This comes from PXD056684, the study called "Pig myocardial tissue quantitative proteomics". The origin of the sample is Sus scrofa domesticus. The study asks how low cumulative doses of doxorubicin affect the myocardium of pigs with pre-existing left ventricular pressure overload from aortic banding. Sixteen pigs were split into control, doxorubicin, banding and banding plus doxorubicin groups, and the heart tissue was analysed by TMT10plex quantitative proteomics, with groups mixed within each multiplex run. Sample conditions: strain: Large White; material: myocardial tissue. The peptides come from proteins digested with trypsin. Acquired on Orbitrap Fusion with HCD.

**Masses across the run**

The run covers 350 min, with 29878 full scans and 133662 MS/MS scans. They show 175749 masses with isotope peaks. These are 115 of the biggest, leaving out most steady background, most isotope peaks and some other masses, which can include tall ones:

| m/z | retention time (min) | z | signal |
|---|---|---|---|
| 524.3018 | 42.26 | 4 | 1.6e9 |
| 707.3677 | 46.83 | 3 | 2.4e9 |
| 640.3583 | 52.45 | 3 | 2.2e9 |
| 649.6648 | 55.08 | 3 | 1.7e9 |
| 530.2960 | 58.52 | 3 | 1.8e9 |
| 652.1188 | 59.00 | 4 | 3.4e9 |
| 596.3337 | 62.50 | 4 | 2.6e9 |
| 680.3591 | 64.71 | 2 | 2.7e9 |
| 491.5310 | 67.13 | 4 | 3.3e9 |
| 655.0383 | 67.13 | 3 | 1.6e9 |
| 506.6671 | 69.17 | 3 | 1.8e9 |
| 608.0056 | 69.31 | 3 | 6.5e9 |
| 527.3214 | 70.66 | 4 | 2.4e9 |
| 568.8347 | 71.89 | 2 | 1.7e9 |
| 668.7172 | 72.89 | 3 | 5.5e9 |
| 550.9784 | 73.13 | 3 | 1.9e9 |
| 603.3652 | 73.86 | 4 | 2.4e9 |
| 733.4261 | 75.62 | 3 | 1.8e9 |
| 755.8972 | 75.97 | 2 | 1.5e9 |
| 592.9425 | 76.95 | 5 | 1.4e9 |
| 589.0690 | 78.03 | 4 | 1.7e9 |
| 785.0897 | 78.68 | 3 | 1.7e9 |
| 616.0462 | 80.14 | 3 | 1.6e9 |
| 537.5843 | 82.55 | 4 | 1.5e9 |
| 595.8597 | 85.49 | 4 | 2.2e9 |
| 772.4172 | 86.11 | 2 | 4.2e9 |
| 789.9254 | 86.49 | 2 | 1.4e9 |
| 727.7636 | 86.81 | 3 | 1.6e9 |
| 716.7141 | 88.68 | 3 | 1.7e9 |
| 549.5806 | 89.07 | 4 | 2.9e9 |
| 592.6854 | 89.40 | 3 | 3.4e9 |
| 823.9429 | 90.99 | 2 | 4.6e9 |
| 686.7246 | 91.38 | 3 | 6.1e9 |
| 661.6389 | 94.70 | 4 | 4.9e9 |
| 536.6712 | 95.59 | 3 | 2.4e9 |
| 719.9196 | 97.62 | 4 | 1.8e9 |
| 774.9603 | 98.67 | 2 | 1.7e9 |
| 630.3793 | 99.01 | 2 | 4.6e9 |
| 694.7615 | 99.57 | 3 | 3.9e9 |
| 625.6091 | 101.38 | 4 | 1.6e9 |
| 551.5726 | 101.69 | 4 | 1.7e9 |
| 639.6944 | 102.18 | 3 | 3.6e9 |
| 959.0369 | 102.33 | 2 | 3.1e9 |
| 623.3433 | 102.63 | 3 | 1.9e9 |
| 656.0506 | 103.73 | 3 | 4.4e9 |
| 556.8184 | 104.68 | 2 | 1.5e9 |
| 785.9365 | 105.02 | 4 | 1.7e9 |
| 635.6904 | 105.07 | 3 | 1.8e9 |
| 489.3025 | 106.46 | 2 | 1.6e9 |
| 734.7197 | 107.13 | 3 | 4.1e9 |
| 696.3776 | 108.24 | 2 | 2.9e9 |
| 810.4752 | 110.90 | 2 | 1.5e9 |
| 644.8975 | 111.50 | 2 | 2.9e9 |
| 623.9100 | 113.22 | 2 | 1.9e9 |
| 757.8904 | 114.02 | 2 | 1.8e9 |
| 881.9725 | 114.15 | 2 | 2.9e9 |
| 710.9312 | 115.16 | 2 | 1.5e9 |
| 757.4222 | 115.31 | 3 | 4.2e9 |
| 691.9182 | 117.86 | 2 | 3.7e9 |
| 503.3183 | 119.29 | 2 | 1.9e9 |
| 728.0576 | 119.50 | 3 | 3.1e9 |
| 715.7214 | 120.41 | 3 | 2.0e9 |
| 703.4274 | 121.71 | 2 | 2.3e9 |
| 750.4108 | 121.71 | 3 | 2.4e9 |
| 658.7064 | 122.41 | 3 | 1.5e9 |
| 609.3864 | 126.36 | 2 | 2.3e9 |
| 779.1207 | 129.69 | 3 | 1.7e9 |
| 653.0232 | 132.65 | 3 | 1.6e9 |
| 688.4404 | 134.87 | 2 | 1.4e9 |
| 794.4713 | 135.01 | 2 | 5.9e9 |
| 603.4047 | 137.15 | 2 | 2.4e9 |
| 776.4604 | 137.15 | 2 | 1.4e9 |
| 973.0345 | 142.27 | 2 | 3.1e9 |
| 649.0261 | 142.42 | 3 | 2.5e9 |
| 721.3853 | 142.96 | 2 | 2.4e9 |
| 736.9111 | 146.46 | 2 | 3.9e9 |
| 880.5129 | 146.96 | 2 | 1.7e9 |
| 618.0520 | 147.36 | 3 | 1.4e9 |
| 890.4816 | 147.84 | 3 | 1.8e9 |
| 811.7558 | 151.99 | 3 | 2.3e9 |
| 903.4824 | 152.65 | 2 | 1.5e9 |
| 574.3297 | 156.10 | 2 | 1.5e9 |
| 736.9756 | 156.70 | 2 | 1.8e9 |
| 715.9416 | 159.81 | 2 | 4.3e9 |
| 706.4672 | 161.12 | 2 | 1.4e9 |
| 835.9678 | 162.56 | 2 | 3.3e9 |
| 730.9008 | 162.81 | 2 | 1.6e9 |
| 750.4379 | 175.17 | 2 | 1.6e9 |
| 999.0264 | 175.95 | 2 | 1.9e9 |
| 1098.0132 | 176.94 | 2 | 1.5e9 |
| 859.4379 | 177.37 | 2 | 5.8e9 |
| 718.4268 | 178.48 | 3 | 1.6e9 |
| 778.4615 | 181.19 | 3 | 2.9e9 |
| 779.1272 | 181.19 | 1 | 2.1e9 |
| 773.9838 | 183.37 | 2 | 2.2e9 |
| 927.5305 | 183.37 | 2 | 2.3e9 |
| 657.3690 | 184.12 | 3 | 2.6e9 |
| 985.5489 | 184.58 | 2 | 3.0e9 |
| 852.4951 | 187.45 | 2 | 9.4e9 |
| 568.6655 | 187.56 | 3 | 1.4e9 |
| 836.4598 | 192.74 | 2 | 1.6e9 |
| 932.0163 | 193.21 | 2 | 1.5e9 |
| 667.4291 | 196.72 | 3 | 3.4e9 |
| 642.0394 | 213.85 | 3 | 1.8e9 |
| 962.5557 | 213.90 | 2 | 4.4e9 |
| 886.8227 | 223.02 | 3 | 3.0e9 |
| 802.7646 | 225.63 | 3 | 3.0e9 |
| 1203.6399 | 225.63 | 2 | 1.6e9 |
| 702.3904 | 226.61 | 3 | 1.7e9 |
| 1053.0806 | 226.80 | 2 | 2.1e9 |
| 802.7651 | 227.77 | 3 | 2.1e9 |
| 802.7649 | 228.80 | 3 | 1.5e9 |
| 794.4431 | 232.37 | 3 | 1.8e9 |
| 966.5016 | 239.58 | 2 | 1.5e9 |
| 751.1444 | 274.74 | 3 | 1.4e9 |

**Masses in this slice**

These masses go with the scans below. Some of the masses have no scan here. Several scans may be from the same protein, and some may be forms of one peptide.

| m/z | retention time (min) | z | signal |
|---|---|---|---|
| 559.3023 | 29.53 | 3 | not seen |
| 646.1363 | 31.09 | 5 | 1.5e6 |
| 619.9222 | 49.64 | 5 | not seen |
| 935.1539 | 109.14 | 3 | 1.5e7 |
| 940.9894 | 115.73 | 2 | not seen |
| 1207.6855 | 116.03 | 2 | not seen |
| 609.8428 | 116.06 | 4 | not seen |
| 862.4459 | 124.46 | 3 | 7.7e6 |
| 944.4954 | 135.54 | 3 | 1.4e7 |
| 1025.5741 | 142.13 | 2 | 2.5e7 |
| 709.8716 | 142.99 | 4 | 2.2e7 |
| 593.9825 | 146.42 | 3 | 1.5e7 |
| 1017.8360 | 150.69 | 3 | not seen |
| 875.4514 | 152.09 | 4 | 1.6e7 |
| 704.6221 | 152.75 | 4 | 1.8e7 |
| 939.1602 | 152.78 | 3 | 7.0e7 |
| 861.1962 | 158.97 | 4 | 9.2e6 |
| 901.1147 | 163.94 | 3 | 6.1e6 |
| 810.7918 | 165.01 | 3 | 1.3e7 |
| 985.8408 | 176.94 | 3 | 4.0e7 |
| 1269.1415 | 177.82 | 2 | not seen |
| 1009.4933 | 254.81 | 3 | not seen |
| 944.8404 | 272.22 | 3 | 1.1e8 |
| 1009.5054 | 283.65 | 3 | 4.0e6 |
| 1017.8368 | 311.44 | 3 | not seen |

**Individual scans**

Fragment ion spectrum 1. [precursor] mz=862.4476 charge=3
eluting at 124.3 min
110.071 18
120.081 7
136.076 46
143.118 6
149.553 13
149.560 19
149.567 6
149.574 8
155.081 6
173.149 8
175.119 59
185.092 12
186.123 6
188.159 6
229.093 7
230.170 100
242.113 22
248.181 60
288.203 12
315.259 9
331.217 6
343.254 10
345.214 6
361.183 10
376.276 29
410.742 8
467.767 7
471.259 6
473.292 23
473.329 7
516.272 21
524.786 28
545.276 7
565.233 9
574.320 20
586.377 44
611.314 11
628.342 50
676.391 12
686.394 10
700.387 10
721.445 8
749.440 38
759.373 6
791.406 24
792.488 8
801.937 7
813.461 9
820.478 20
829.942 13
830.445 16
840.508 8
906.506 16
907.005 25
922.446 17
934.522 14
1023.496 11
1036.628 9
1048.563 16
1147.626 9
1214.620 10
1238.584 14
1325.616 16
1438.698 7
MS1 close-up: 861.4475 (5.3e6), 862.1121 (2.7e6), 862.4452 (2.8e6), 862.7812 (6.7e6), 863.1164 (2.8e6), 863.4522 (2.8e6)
Possible sequences:
  K(+229.16)DLYANNVLSGGTTMYPGIADR: 98%
Annotation: 230.170 intact tag; 175.119 y1; 628.342 y6; 136.076 imm(Y); 586.377 b3; 749.440 b4; 524.786 b7^2; 791.406 y7; 473.292 b2; 516.272 b7-17^2; 574.320 b8^2; 820.478 b5; 922.446 y8; 1325.616 y13; 1048.563 b7; 1238.584 y12; 934.522 b6; 611.314 y6-17; 1023.496 y9; 361.183 y3; 1147.626 b8; 721.445 a4; 792.488 a5; 410.742 b5^2; 1438.698 y14; 229.093 int(NN); 467.767 b6^2; 155.081 int(PG)

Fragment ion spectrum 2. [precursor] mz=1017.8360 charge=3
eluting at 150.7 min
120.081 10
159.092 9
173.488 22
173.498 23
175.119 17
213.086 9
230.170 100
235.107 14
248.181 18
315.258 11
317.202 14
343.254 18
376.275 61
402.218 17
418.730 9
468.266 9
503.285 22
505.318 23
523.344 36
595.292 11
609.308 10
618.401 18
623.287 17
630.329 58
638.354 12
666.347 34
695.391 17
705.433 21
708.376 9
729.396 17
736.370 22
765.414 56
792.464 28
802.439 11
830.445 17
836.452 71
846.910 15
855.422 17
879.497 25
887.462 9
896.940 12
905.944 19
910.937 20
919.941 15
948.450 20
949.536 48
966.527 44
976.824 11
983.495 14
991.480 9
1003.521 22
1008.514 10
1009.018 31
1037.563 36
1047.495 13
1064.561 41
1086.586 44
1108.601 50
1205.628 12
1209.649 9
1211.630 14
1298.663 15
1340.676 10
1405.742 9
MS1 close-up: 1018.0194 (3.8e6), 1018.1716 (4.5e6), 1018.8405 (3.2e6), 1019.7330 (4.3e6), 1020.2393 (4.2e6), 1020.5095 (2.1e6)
Possible sequences:
  (+229.16)-LC(+57.02)YVALDFEQEM(+15.99)VGAAASPSLERSY: 75%
Annotation: 230.170 intact tag; 836.452 b5; 765.414 b4; 949.536 b6; 1064.561 b7; 666.347 b3; 503.285 b2; 343.254 b1; 1211.630 b8; 638.354 a3; 315.258 a1; 1340.676 b9; 120.081 imm(F); 991.480 y9-18

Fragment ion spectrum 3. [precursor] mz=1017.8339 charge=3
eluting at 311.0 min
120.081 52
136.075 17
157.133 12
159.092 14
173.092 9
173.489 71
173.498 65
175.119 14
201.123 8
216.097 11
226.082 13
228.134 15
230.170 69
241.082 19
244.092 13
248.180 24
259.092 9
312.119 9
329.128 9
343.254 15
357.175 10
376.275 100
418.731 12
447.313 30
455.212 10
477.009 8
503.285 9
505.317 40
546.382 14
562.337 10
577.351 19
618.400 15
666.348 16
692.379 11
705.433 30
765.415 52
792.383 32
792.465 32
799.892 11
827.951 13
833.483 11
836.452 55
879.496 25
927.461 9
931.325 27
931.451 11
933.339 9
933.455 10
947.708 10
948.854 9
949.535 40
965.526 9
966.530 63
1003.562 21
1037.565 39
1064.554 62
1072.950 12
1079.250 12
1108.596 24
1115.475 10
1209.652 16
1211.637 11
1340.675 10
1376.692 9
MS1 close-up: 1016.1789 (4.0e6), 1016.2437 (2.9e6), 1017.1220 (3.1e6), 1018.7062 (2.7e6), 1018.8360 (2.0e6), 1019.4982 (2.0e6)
Possible sequences:
  (+229.16)-LC(+57.02)YVALDFEQEM(+15.99)VGAAASPSLERSY: 70%
  (+229.16)-LC(+57.02)YVALDFEQEMVGAAASP(+15.99)SLERSY: 5%
Same sequence; the site is what is uncertain.
Annotation for the first candidate: 230.170 intact tag; 1064.554 b7; 836.452 b5; 120.081 imm(F); 765.415 b4; 949.535 b6; 136.075 imm(Y); 666.348 b3; 343.254 b1; 228.134 int(VGA); 1211.637 b8; 1340.675 b9; 503.285 b2

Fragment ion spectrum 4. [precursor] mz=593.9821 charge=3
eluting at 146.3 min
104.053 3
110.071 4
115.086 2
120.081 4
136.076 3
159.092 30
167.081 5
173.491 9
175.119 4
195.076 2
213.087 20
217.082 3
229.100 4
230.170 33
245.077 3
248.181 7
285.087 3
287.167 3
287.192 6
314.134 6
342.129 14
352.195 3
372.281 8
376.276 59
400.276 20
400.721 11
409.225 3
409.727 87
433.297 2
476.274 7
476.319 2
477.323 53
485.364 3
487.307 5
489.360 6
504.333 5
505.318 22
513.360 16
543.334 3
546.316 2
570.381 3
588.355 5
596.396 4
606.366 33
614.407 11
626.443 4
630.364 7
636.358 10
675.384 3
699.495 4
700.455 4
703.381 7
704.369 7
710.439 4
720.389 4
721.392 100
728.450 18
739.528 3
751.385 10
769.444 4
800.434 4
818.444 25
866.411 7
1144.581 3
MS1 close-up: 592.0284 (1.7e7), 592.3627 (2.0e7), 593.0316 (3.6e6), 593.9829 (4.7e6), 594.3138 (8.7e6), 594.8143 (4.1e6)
Possible sequences:
  (+229.16)-GIITNWDDMEK(+229.16): 99%
Annotation: 376.276 y1; 230.170 intact tag; 159.092 imm(W); 505.318 y2; 400.276 b2; 728.450 b5; 513.360 b3; 614.407 b4; 751.385 y4; 636.358 y3; 372.281 a2; 866.411 y5; 287.192 b1; 487.307 y2-18; 700.455 a5; 596.396 b4-18; 710.439 b5-18; 485.364 a3; 104.053 imm(M); 1144.581 b8

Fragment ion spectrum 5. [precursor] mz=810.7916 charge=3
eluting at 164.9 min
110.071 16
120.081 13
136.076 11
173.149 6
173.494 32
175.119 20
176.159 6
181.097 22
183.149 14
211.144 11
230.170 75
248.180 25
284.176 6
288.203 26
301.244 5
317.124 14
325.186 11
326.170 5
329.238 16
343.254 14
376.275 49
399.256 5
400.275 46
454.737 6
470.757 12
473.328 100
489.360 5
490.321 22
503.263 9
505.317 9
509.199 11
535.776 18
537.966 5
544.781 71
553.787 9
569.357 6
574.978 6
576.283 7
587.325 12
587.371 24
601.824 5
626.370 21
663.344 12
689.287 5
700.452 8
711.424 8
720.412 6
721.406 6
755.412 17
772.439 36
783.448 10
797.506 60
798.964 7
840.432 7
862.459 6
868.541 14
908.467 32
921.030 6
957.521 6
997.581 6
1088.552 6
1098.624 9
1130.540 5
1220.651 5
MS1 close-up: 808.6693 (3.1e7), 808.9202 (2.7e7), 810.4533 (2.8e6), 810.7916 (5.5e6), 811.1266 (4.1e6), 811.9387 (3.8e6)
Possible sequences:
  (+229.16)-VAPEEH(+15.99)PTLLTEAPLNPK(+229.16): 90%
Annotation: 473.328 y2; 230.170 intact tag; 544.781 b8-18^2; 797.506 y5; 376.275 y1; 400.275 b2; 908.467 b6; 587.371 y3; 626.370 b4; 755.412 b5; 329.238 b1; 110.071 imm(H); 183.149 int(PL-28); 868.541 y6; 325.186 int(PLN); 509.199 int(PEEH(+15.99)); 211.144 int(PL); 1098.624 y8; 503.263 b7^2; 553.787 b8^2; 700.452 y4; 454.737 b6^2; 997.581 y7; 1088.552 b8-18; 569.357 y3-18; 399.256 y5^2; 301.244 a1

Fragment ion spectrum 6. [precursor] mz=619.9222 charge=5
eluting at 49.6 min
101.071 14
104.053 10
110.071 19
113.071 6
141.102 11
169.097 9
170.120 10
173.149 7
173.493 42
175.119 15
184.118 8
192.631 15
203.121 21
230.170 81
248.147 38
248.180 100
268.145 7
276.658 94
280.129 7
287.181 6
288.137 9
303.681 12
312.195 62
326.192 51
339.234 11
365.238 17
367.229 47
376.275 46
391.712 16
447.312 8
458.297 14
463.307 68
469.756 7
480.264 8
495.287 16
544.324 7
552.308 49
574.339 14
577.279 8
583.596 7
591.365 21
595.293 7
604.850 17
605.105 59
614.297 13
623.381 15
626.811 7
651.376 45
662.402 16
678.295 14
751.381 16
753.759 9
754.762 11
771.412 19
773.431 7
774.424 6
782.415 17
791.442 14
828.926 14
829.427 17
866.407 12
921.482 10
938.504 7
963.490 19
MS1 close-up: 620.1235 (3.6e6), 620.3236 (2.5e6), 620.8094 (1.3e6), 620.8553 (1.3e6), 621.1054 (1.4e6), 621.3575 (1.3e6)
Possible sequences:
  (+229.16)-HPGIM(+15.99)VGM(+15.99)DQK(+229.16)DAYVGDEAQSK(+229.16): 90%
Annotation: 230.170 intact tag; 463.307 y2; 367.229 b1; 376.275 y1; 591.365 y3; 110.071 imm(H); 963.490 y7; 662.402 y4; 101.071 imm(Q); 574.339 y3-17; 791.442 y5; 339.234 a1; 104.053 imm(M); 184.118 b1^2; 773.431 y5-18; 544.324 int(K(+229.16)DA); 287.181 y3-18^2; 774.424 y5-17

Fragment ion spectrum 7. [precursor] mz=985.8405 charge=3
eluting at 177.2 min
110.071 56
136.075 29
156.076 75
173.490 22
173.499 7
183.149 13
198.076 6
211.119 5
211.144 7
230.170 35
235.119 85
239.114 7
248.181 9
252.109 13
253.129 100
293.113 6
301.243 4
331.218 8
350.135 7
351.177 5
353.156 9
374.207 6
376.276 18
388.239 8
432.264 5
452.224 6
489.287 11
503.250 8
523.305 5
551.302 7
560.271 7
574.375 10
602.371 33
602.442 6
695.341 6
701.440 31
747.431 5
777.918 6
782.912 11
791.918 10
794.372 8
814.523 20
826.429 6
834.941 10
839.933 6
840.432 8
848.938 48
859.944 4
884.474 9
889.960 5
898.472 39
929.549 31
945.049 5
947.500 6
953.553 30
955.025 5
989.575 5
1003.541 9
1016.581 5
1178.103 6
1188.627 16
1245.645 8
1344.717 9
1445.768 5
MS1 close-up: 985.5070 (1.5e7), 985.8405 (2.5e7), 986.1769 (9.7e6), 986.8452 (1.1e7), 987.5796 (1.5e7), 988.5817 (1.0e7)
Possible sequences:
  (+229.16)-TTGIVLDTGDGVTHTVPIYEGYALPH: 90%
Annotation: 253.129 y2; 235.119 y2-18; 156.076 y1; 110.071 imm(H); 848.938 y15^2; 230.170 intact tag; 602.371 b4; 701.440 b5; 929.549 b7; 136.075 imm(Y); 814.523 b6; 183.149 int(PI-28); 489.287 b3; 574.375 a4; 331.218 b1; 840.432 y15-18^2 isotope; 503.250 int(PIYE); 211.144 int(PI); 560.271 int(PIYEG); 239.114 int(TH); 350.135 int(YEG); 374.207 int(PIY); 947.500 b17^2; 839.933 y15-18^2; 293.113 int(YE); 211.119 int(TH-28); 432.264 b2

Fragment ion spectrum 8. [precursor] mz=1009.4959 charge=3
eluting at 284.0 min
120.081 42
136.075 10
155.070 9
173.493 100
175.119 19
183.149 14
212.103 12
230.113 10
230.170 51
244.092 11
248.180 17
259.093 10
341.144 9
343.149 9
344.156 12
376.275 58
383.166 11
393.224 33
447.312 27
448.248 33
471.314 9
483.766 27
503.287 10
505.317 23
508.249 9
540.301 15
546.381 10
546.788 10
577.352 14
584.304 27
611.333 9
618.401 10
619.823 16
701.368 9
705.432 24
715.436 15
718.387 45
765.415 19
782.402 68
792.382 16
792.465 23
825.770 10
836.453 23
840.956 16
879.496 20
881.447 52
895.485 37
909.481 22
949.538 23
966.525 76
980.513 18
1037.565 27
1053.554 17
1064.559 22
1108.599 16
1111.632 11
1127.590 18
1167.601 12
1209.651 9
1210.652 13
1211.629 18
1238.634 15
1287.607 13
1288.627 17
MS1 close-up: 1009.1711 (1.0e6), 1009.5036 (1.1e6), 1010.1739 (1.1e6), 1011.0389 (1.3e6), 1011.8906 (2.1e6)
Possible sequences:
  (+229.16)-LC(+57.02)YVALDFENEM(+15.99)SMAAASSSVEK(+229.16): 55%
  (+229.16)-LC(+57.02)YVALDFENEMSM(+15.99)AAASSSVEK(+229.16): 30%
Same sequence; the site is what is uncertain.
Annotation for the first candidate: 376.275 y1; 230.170 intact tag; 120.081 imm(F); 836.453 b5; 505.317 y2; 949.538 b6; 1064.559 b7; 765.415 b4; 1211.629 b8; 503.287 b2; 136.075 imm(Y)
Another precursor seems to contribute: (+229.16)-YFAGNLASGGAAGATSLC(+57.02)FVYPLDFAR [z=3] - 175.119 y1; 393.224 y3; 508.249 y4; 540.301 b2; 718.387 y6; 782.402 b5; 881.447 y7; 895.485 b6; 966.525 b7; 980.513 y8; 1053.554 b8; 1127.590 y9; 1167.601 b10; 1238.634 b11

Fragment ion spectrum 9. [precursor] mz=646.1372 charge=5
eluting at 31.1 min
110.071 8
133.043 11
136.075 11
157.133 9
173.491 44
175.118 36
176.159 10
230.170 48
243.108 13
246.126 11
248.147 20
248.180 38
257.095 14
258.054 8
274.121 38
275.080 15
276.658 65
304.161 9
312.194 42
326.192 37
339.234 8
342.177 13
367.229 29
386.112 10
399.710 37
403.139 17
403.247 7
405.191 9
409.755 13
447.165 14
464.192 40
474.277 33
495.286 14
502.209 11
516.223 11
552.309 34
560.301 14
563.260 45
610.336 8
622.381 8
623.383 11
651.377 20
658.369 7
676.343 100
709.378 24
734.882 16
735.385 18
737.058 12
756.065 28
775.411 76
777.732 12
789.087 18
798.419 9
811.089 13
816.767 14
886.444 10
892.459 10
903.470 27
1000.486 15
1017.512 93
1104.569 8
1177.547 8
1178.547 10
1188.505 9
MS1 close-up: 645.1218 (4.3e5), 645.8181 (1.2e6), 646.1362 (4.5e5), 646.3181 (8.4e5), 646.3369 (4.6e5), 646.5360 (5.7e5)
Possible sequences:
  (+229.16)-HQGVM(+15.99)VGM(+15.99)GQK(+229.16)DSYVGDEAQSK(+229.16)R: 99%
Annotation: 276.658 b3^2; 230.170 intact tag; 326.192 b4^2; 399.710 b5^2; 175.118 y1; 552.309 b3; 474.277 y6^2; 367.229 b1; 709.378 y15^3; 248.147 b2^2; 651.377 b4; 735.385 y11^2 isotope; 734.882 y11^2; 560.301 y8^2; 495.286 b2; 409.755 y5^2; 136.075 imm(Y); 623.383 a4; 892.459 y20^3; 798.419 b5; 339.234 a1; 110.071 imm(H); 658.369 int(GQK(+229.16)D)

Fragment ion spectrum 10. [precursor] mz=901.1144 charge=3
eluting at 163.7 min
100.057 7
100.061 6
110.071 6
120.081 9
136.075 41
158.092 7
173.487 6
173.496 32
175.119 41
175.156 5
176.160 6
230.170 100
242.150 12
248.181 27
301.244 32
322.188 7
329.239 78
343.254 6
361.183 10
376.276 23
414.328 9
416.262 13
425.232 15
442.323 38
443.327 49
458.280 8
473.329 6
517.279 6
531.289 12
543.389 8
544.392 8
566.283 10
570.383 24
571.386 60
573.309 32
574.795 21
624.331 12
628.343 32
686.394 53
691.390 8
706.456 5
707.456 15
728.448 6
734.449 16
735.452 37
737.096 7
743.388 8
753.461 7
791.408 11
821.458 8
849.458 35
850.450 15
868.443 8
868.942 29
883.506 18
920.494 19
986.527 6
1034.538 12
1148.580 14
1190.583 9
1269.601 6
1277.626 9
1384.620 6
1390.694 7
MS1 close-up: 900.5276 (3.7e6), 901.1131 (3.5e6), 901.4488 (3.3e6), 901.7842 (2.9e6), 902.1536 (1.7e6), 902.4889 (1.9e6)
Compared with scan 1, this peptide measures about 116.00 Da heavier. Recurring here: that scan's y1, y3, y6 and y7.
Possible sequences:
  (+229.16)-K(+100.02)DLYANNVLSGGTTM(+15.99)YPGIADR: 90%
Annotation: 230.170 intact tag; 686.394 b3; 136.075 imm(Y); 175.119 y1; 849.458 b4; 573.309 b2; 628.343 y6; 574.795 b7^2; 920.494 b5; 425.232 b4^2; 1148.580 b7; 531.289 y5; 1034.538 b6; 242.150 int(GIA); 624.331 b8^2; 791.408 y7; 566.283 b7-17^2; 361.183 y3; 1190.583 y12-64; 821.458 a4; 458.280 b1; 1390.694 y14-64; 158.092 y1-17

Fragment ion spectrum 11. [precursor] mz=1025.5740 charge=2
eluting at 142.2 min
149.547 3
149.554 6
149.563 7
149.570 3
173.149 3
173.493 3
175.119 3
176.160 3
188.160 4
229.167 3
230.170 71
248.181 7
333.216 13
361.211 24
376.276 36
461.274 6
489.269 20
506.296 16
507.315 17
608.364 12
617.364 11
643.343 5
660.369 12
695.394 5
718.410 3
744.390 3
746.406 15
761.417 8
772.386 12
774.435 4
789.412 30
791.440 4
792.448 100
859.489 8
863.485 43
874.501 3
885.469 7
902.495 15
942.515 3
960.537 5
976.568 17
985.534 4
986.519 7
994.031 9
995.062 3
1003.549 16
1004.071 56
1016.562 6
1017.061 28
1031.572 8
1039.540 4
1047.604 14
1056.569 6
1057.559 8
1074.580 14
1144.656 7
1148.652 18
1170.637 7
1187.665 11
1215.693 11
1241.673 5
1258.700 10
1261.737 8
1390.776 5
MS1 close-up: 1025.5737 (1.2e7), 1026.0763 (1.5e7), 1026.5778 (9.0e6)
Possible sequences:
  (+229.16)-M(+15.99)Q(+0.98)REIVALAPSTMK(+229.16): 90%
Annotation: 792.448 y5; 230.170 intact tag; 863.485 y6; 376.276 y1; 1017.061 precursor-17^2; 976.568 y7; 507.315 y2; 1003.549 b6; 1047.604 y8; 1074.580 b7; 608.364 y3; 1187.665 b8; 1258.700 b9; 1057.559 b7-17; 986.519 b6-17; 1170.637 b8-17; 1016.562 precursor-18^2; 1056.569 b7-18; 695.394 y4; 1241.673 b9-17; 774.435 y5-18; 985.534 b6-18

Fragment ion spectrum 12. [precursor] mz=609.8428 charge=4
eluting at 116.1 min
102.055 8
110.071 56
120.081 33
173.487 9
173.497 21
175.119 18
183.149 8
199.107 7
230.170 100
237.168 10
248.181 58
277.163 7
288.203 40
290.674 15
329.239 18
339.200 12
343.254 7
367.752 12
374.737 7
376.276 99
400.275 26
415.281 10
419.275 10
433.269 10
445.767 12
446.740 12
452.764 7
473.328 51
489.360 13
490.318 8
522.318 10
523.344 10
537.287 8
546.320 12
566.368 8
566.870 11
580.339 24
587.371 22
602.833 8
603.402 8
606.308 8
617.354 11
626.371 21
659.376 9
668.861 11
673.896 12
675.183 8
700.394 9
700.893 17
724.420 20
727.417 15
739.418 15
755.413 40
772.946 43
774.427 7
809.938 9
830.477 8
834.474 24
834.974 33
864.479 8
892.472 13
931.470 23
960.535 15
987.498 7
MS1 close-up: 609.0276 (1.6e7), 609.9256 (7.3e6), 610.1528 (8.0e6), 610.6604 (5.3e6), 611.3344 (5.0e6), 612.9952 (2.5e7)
Compared with scan 5, this peptide measures about 5.99 Da heavier. Recurring here: scan 5's b1, b2, b4, b5, y1, y2 and y3.
Possible sequences:
  (+229.16)-VAPEEHPTLLTEAPLNPK(+229.16) plus a sodium ion in place of a proton (+21.982 Da), site not determined: 90%
Annotation: 230.170 intact tag; 376.276 y1; 110.071 imm(H); 473.328 y2; 772.946 y12^2; 755.413 b5; 400.275 b2; 587.371 y3; 626.371 b4; 724.420 y11^2; 329.239 b1; 727.417 a5; 892.472 b6; 673.896 y10^2; 446.740 b6^2; 617.354 y9^2; 237.168 y2^2; 700.394 b11-18^2; 864.479 a6; 102.055 imm(E)

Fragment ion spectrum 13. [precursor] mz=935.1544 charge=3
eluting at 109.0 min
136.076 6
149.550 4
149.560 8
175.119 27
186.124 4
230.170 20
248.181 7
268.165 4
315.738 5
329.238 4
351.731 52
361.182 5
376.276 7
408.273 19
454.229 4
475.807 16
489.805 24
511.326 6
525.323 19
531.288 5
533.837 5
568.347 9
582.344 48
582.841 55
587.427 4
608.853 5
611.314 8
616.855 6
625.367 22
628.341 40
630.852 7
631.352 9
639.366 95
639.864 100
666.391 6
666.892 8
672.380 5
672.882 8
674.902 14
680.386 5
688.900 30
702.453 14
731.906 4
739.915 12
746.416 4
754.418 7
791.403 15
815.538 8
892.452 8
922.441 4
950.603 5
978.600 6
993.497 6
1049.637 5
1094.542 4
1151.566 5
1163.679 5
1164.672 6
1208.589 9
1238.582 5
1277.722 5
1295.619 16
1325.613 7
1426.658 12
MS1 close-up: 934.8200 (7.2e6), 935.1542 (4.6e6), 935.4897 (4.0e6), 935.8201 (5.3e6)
Possible sequences:
  (+229.16)-K(+229.16)DLYANTVLSGGSTM(+15.99)YPGIADR: 90%
Annotation: 582.841 b6^2 isotope; 351.731 b2^2; 582.344 b6^2; 628.341 y6; 175.119 y1; 489.805 b4^2; 230.170 intact tag; 408.273 b3^2; 525.323 b5^2; 791.403 y7; 702.453 b2; 611.314 y6-17; 815.538 b3; 978.600 b4; 136.076 imm(Y); 531.288 y5; 1163.679 b6; 361.182 y3; 1049.637 b5; 950.603 a4; 268.165 int(PGI); 587.427 b1; 454.229 int(PGIAD)

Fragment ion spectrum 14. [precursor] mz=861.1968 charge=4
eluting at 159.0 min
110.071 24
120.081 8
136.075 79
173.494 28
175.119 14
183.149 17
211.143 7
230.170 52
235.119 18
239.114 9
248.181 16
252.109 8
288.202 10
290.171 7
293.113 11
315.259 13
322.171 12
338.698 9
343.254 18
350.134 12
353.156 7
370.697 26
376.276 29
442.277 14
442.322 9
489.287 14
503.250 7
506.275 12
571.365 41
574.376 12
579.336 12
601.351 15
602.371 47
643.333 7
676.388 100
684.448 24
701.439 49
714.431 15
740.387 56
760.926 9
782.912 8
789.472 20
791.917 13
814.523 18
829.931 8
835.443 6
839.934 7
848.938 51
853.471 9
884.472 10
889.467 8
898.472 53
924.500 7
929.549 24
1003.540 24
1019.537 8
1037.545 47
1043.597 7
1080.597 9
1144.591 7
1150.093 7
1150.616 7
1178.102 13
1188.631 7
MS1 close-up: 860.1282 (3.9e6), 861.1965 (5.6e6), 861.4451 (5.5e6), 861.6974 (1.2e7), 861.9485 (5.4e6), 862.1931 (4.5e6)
Possible sequences:
  (+229.16)-TTGIVLDSGDGVTHNVPIYEGYALPHAIM(+15.99)R: 99%
Annotation: 676.388 y6-64; 136.075 imm(Y); 740.387 y6; 898.472 b16^2; 230.170 intact tag; 848.938 b15^2; 701.439 b5; 602.371 b4; 370.697 y6^2; 929.549 b7; 110.071 imm(H); 1003.540 b18^2; 789.472 y7-64; 814.523 b6; 235.119 int(PH); 183.149 int(PI-28); 175.119 y1; 489.287 b3; 442.277 y4-64; 1178.102 b21^2; 791.917 b14^2; 579.336 y5-64; 322.171 y5^2; 574.376 a4; 506.275 y4; 350.134 int(YEG); 293.113 int(YE); 338.698 y6-64^2; 853.471 y7; 1080.597 y10-64; 239.114 int(TH); 782.912 b14-18^2; 889.467 b16-18^2; 252.109 int(HN); 290.171 y5-64^2; 1188.631 b10; 353.156 int(THN); 643.333 y5; 503.250 int(PIYE); 839.934 b15-18^2; 211.143 int(PI); 1144.591 y10; 924.500 y8

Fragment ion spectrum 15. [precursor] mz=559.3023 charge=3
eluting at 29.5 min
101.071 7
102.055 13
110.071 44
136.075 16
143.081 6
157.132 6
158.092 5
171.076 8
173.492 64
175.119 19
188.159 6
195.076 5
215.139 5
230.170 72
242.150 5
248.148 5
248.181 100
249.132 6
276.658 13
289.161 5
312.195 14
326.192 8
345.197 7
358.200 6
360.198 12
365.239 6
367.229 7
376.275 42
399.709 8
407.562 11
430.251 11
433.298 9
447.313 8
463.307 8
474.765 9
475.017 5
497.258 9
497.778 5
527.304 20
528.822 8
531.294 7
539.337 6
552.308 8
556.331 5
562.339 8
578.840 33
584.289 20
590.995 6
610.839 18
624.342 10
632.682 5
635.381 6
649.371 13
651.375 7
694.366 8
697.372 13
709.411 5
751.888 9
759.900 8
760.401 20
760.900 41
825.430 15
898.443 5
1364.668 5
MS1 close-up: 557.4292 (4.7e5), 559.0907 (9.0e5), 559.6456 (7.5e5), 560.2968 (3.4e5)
Possible sequences:
  (+229.16)-HQGVM(+15.99)IGM(+15.99)GQK(+229.16): 90%
Annotation: 230.170 intact tag; 110.071 imm(H); 376.275 y1; 276.658 b3^2; 326.192 b4^2; 399.709 b5^2; 552.308 b3; 101.071 imm(Q); 367.229 b1; 651.375 b4; 248.148 b2^2

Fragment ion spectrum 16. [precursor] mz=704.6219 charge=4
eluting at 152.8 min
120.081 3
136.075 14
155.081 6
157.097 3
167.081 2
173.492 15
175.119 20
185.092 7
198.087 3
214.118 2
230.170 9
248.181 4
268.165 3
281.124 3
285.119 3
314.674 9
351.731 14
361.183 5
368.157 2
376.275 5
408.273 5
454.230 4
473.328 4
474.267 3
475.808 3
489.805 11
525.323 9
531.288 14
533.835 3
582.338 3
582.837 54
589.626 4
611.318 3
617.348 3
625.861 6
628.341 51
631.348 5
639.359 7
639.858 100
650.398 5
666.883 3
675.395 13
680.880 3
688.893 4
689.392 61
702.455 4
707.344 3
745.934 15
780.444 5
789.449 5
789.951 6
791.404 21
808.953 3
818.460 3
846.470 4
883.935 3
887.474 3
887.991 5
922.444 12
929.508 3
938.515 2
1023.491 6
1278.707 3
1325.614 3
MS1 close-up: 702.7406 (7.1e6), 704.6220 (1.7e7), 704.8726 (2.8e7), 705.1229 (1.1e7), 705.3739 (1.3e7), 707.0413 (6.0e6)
Relative to scan 1, this peptide measures about 230.14 Da heavier. The peaks in common include that scan's y1, y3, y6, y7, y8, y9 and y13. Moved by the same mass, divided by the ion's charge: scan 1's b6^2 to 582.837, b7 to 1278.707, b7^2 to 639.858, b8^2 to 689.392.
Possible sequences:
  (+229.16)-K(+229.16)DLYAN(+0.98)NVLSGGTTMYPGIADR: 85%
  (+229.16)-K(+229.16)DLYANN(+0.98)VLSGGTTMYPGIADR: 15%
Same sequence; the site is what is uncertain.
Annotation for the first candidate: 639.858 b7^2; 689.392 b8^2; 582.837 b6^2; 628.341 y6; 791.404 y7; 175.119 y1; 745.934 b9^2; 136.075 imm(Y); 351.731 b2^2; 531.288 y5; 922.444 y8; 489.805 b4^2; 314.674 y6^2; 230.170 intact tag; 525.323 b5^2; 1023.491 y9; 155.081 int(PG); 789.951 b10^2 isotope; 631.348 b7-17^2; 408.273 b3^2; 887.991 b13-18^2; 789.449 b10^2; 361.183 y3; 780.444 b10-18^2; 454.230 int(PGIAD); 846.470 b12^2; 702.455 b2; 808.953 b11-18^2; 680.880 b8-17^2; 1325.614 y13; 474.267 y4; 611.318 y6-17; 1278.707 b7; 268.165 int(PGI); 938.515 b14-18^2; 214.118 int(NV)

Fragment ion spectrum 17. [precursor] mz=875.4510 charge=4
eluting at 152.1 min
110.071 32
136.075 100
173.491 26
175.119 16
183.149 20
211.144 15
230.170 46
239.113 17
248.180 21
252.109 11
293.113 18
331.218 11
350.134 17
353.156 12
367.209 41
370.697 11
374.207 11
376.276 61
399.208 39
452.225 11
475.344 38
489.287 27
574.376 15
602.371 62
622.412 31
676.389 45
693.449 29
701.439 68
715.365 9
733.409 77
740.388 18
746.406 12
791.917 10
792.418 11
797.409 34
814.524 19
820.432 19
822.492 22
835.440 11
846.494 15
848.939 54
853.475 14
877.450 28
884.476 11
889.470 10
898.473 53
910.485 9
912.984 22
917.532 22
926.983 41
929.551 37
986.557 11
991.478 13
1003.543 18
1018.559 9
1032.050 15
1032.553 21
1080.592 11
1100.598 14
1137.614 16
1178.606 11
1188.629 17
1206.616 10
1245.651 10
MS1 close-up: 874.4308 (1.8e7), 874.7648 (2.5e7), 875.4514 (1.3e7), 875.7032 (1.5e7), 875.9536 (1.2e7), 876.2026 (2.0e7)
Possible sequences:
  (+229.16)-TTGIVLDSGDGVTHNVPIYEGYALPH(+57.02)AIM(+15.99)R: 30%
  (+229.16)-TTGIVLDSGDGVTH(+57.02)NVPIYEGYALPHAIM(+15.99)R: 30%
Same sequence; the site is what is uncertain.
Annotation for the first candidate: 136.075 imm(Y); 733.409 y6-64; 701.439 b5; 602.371 b4; 848.939 b15^2; 898.473 b16^2; 230.170 intact tag; 367.209 y6-64^2; 399.208 y6^2; 929.551 b7; 797.409 y6; 110.071 imm(H); 489.287 b3; 917.532 y8-64; 814.524 b6; 1003.543 b18^2; 1188.629 b10; 350.134 int(YEG); 1137.614 y10-64; 175.119 y1; 574.376 a4; 846.494 y7-64; 353.156 int(THN); 452.225 int(VTHN); 374.207 int(PIY); 331.218 b1; 1080.592 y9-64; 792.418 b14^2 isotope; 889.470 b16-18^2; 791.917 b14^2; 1245.651 b11; 910.485 y7

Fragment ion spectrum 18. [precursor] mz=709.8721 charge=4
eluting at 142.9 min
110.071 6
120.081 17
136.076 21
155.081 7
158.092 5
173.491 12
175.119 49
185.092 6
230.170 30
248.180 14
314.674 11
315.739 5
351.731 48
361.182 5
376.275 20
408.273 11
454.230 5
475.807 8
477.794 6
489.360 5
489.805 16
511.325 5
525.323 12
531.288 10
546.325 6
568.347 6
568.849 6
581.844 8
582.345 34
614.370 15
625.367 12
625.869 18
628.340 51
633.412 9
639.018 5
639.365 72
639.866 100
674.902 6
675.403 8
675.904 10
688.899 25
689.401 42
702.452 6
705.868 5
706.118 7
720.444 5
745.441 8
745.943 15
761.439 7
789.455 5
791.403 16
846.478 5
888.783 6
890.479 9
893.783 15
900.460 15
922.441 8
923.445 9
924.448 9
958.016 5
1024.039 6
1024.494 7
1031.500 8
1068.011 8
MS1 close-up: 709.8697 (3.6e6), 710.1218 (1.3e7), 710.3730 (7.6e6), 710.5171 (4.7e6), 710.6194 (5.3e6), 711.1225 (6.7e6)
Possible sequences: no reliable match

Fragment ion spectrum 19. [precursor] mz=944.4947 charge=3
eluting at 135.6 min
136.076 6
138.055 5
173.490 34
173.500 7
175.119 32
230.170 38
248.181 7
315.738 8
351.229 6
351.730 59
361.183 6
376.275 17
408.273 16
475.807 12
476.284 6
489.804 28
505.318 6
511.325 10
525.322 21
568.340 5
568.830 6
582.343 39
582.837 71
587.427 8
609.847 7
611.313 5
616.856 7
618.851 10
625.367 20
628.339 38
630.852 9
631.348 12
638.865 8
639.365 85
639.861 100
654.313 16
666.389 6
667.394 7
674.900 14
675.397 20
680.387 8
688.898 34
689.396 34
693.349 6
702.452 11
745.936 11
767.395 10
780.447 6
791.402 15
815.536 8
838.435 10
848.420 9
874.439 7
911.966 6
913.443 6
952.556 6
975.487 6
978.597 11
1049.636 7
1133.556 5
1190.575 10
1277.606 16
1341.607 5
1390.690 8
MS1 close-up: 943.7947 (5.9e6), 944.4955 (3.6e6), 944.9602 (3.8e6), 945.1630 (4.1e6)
Possible sequences:
  (+229.16)-K(+229.16)DLYANN(+0.98)VLSGGTTM(+15.99)YPGIADR: 40%
  (+229.16)-K(+229.16)DLYANNVLSGGTTM(+15.99)YPGIADR via the M+1 peak: 30%
  (+229.16)-K(+229.16)DLYAN(+0.98)NVLSGGTTM(+15.99)YPGIADR: 25%
Annotation for the first candidate: 639.861 b7^2; 351.730 b2^2; 582.343 b6^2; 628.339 y6; 230.170 intact tag; 689.396 b8^2; 175.119 y1; 489.804 b4^2; 525.322 b5^2; 1277.606 y13-64; 408.273 b3^2; 791.402 y7; 631.348 b7-17^2; 702.452 b2; 745.936 b9^2; 978.597 b4; 1190.575 y12-64; 630.852 b7-18^2; 587.427 b1; 680.387 b8-18^2; 815.536 b3; 1390.690 y14-64; 874.439 y8-64; 1049.636 b5; 136.076 imm(Y); 975.487 y9-64; 361.183 y3; 780.447 b10-18^2; 1133.556 y11-64; 611.313 y6-17; 1341.607 y13

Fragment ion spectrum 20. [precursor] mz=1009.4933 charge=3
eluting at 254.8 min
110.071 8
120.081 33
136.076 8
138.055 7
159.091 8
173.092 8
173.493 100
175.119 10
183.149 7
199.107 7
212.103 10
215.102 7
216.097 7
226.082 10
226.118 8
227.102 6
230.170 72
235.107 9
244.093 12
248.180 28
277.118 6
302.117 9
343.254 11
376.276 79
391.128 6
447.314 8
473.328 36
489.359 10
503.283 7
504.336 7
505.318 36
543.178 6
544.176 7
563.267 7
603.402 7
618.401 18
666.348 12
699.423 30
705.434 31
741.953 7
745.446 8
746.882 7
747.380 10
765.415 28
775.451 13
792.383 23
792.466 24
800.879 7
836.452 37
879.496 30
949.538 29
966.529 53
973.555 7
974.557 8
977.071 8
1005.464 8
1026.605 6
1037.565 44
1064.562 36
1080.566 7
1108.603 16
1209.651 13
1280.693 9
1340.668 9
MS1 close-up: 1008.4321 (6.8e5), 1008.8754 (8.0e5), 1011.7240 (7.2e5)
Possible sequences:
  (+229.16)-LC(+57.02)YVALDFENEM(+15.99)SMAAASSSVEK(+229.16): 65%
  (+229.16)-LC(+57.02)YVALDFENEMSM(+15.99)AAASSSVEK(+229.16): 30%
Same sequence; the site is what is uncertain.
Annotation for the first candidate: 376.276 y1; 230.170 intact tag; 836.452 b5; 1064.562 b7; 505.318 y2; 120.081 imm(F); 949.538 b6; 765.415 b4; 666.348 b3; 343.254 b1; 1340.668 b9; 136.076 imm(Y); 503.283 b2; 391.128 int(NEM(+15.99))

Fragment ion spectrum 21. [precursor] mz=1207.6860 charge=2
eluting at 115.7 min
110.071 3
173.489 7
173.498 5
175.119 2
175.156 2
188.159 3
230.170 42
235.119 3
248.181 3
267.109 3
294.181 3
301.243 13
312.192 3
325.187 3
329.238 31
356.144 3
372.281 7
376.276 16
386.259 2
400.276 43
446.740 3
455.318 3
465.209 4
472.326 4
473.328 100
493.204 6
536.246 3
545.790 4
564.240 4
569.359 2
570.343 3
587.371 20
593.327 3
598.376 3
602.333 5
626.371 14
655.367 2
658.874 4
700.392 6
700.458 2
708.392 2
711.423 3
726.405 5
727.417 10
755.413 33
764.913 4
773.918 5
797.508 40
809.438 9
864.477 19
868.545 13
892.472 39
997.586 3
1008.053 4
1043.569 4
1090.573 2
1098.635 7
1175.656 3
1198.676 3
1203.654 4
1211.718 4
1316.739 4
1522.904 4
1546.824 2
Compared with scan 5, the neutral mass is about 16.00 Da lighter. Shared peaks include scan 5's y1, y2, y3, y4, y5, y6, y7 and y8. Moved by the same mass: scan 5's b6 to 892.472.
Possible sequences:
  (+229.16)-VAPEEHPTLLTEAPLNPK(+229.16): 99%
Annotation: 473.328 y2; 400.276 b2; 230.170 intact tag; 797.508 y5; 892.472 b6; 755.413 b5; 329.238 b1; 587.371 y3; 864.477 a6; 376.276 y1; 626.371 b4; 868.545 y6; 301.243 a1; 727.417 a5; 809.438 b13^2; 372.281 a2; 1098.635 y8; 493.204 int(PEEH); 700.392 b11-18^2; 773.918 b12^2; 602.333 b9^2; 1203.654 b9; 1008.053 y16^2; 1522.904 y12; 1211.718 y9; 1316.739 b10; 658.874 b10^2; 465.209 int(EHPT); 764.913 b12-18^2; 1043.569 y17^2; 598.376 a4; 997.586 y7; 294.181 int(PTL-18); 593.327 b9-18^2; 325.187 int(PLN); 570.343 y3-17; 235.119 int(HP); 356.144 int(PEE); 110.071 imm(H); 267.109 int(EH); 1198.676 precursor-18^2; 1175.656 a9; 312.192 int(PTL); 455.318 y2-18; 700.458 y4; 1090.573 b8; 655.367 int(PTLLTE); 1546.824 b12; 569.359 y3-18

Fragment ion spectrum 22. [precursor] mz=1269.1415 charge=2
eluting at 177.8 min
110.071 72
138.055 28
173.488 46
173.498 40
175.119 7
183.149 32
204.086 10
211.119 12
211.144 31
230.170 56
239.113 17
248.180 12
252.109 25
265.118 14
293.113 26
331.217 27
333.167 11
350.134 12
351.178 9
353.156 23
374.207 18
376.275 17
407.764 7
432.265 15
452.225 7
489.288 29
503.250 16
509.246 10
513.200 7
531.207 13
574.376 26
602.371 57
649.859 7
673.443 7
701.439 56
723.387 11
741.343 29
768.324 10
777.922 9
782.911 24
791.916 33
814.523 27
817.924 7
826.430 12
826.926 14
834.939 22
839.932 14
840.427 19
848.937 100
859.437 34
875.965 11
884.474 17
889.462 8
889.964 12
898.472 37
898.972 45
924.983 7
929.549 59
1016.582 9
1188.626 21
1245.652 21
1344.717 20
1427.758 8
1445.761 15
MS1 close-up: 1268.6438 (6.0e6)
Relative to scan 7, this peptide measures about 418.23 Da lighter. Recurring here: that scan's b1, b2, b3, b4, b5, b6 and b7.
Possible sequences:
  (+229.16)-TTGIVLDTGDGVTHTVPIYEGY: 85%
Annotation: 110.071 imm(H); 929.549 b7; 602.371 b4; 230.170 intact tag; 701.439 b5; 489.288 b3; 741.343 y6; 814.523 b6; 331.217 b1; 574.376 a4; 374.207 int(PIY); 503.250 int(PIYE); 432.265 b2; 531.207 y4; 350.134 y3-18; 673.443 a5; 513.200 y4-18

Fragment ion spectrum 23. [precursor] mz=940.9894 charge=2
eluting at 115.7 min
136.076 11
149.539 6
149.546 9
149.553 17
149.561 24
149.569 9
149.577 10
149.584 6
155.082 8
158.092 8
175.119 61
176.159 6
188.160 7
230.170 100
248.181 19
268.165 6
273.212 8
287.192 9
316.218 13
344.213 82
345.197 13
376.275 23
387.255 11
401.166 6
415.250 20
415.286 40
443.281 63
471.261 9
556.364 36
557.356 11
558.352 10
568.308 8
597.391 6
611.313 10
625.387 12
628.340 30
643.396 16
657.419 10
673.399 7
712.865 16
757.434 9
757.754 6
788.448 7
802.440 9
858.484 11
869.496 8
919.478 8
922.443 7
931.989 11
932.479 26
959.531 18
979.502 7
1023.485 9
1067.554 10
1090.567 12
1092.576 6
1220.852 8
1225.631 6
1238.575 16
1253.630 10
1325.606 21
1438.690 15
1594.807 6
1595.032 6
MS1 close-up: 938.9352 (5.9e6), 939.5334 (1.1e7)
Against scan 1, the neutral mass is about 704.36 Da lighter. Shared peaks include scan 1's y1, y6, y8, y9, y12, y13 and y14. Shifted by that mass: scan 1's b7 to 344.213 (b1 here), b8 to 443.281 (b2 here).
Possible sequences:
  (+229.16)-NVLSGGTTMYPGIADR: 99%
Annotation: 230.170 intact tag; 344.213 b1; 443.281 b2; 175.119 y1; 415.286 a2; 556.364 b3; 628.340 y6; 932.479 precursor-17^2; 1325.606 y13; 959.531 b8; 1238.575 y12; 643.396 b4; 1438.690 y14; 316.218 a1; 625.387 b4-18; 1090.567 b9; 858.484 b7; 931.989 precursor-18^2; 136.076 imm(Y); 1253.630 b10; 611.313 y6-17; 757.434 b6; 1023.485 y9; 158.092 y1-17; 155.082 int(PG); 922.443 y8; 1225.631 a10; 268.165 int(PGI)

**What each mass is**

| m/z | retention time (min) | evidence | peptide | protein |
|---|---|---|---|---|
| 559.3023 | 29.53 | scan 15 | (+229.16)-HQGVM(+15.99)IGM(+15.99)GQK(+229.16) | a variant or close relative of ACTA1 |
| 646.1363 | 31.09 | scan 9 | (+229.16)-HQGVM(+15.99)VGM(+15.99)GQK(+229.16)DSYVGDEAQSK(+229.16)R | ACTA1 (or a close relative) |
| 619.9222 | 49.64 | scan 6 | (+229.16)-HPGIM(+15.99)VGM(+15.99)DQK(+229.16)DAYVGDEAQSK(+229.16) | a variant or close relative of ACTA1 |
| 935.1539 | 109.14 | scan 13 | (+229.16)-K(+229.16)DLYANTVLSGGSTM(+15.99)YPGIADR | a variant or close relative of ACTA1 |
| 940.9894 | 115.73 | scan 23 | (+229.16)-NVLSGGTTMYPGIADR | a variant or close relative of ACTA1 |
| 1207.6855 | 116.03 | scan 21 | (+229.16)-VAPEEHPTLLTEAPLNPK(+229.16) | ACTA1 |
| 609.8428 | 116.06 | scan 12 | (+229.16)-VAPEEHPTLLTEAPLNPK(+229.16) and a sodium ion in place of a proton (+21.982 Da), position not fixed by the fragments | ACTA1 |
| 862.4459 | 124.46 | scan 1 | K(+229.16)DLYANNVLSGGTTMYPGIADR | a variant or close relative of ACTA1 |
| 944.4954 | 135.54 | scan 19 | (+229.16)-K(+229.16)DLYANN(+0.98)VLSGGTTM(+15.99)YPGIADR (modification uncertain) | a variant or close relative of ACTA1 |
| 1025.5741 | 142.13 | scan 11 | (+229.16)-M(+15.99)Q(+0.98)REIVALAPSTMK(+229.16) | a variant or close relative of ACTA1 |
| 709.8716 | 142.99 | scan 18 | unlabelled | - |
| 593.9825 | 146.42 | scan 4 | (+229.16)-GIITNWDDMEK(+229.16) | ACTA1 |
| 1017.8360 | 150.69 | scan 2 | (+229.16)-LC(+57.02)YVALDFEQEM(+15.99)VGAAASPSLERSY (uncertain) | a variant or close relative of ACTA1, if the peptide is right |
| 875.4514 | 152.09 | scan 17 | (+229.16)-TTGIVLDSGDGVTHNVPIYEGYALPH(+57.02)AIM(+15.99)R (only a guess) | ACTA1, if the peptide is right |
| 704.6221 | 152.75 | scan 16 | (+229.16)-K(+229.16)DLYAN(+0.98)NVLSGGTTMYPGIADR (site uncertain) | a variant or close relative of ACTA1 |
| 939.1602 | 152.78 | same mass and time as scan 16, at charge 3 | (+229.16)-K(+229.16)DLYAN(+0.98)NVLSGGTTMYPGIADR (site uncertain) | a variant or close relative of ACTA1 |
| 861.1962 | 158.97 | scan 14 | (+229.16)-TTGIVLDSGDGVTHNVPIYEGYALPHAIM(+15.99)R | ACTA1 |
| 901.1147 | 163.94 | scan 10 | (+229.16)-K(+100.02)DLYANNVLSGGTTM(+15.99)YPGIADR | a variant or close relative of ACTA1 |
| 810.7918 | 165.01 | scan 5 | (+229.16)-VAPEEH(+15.99)PTLLTEAPLNPK(+229.16) | ACTA1 |
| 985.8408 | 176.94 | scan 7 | (+229.16)-TTGIVLDTGDGVTHTVPIYEGYALPH | a variant or close relative of ACTA1 |
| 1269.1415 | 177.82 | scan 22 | (+229.16)-TTGIVLDTGDGVTHTVPIYEGY | a variant or close relative of ACTA1 |
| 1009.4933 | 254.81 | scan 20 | (+229.16)-LC(+57.02)YVALDFENEM(+15.99)SMAAASSSVEK(+229.16) (site uncertain) | a variant or close relative of ACTA1 |
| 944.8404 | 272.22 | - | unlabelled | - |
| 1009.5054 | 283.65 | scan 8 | (+229.16)-LC(+57.02)YVALDFENEM(+15.99)SMAAASSSVEK(+229.16) (site uncertain) | a variant or close relative of ACTA1 |
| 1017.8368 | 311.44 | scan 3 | (+229.16)-LC(+57.02)YVALDFEQEM(+15.99)VGAAASPSLERSY (uncertain) | a variant or close relative of ACTA1, if the peptide is right |

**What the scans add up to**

- Scans 1, 4, 5, 6, 7, 8, 9, 10, 11, 12, 13, 14, 15, 16, 19, 20, 21, 22 and 23: 13 peptides of Actin, alpha skeletal muscle (ACTA1, P68137) or of its close relatives. Scans 2, 3 and 17 may belong here too.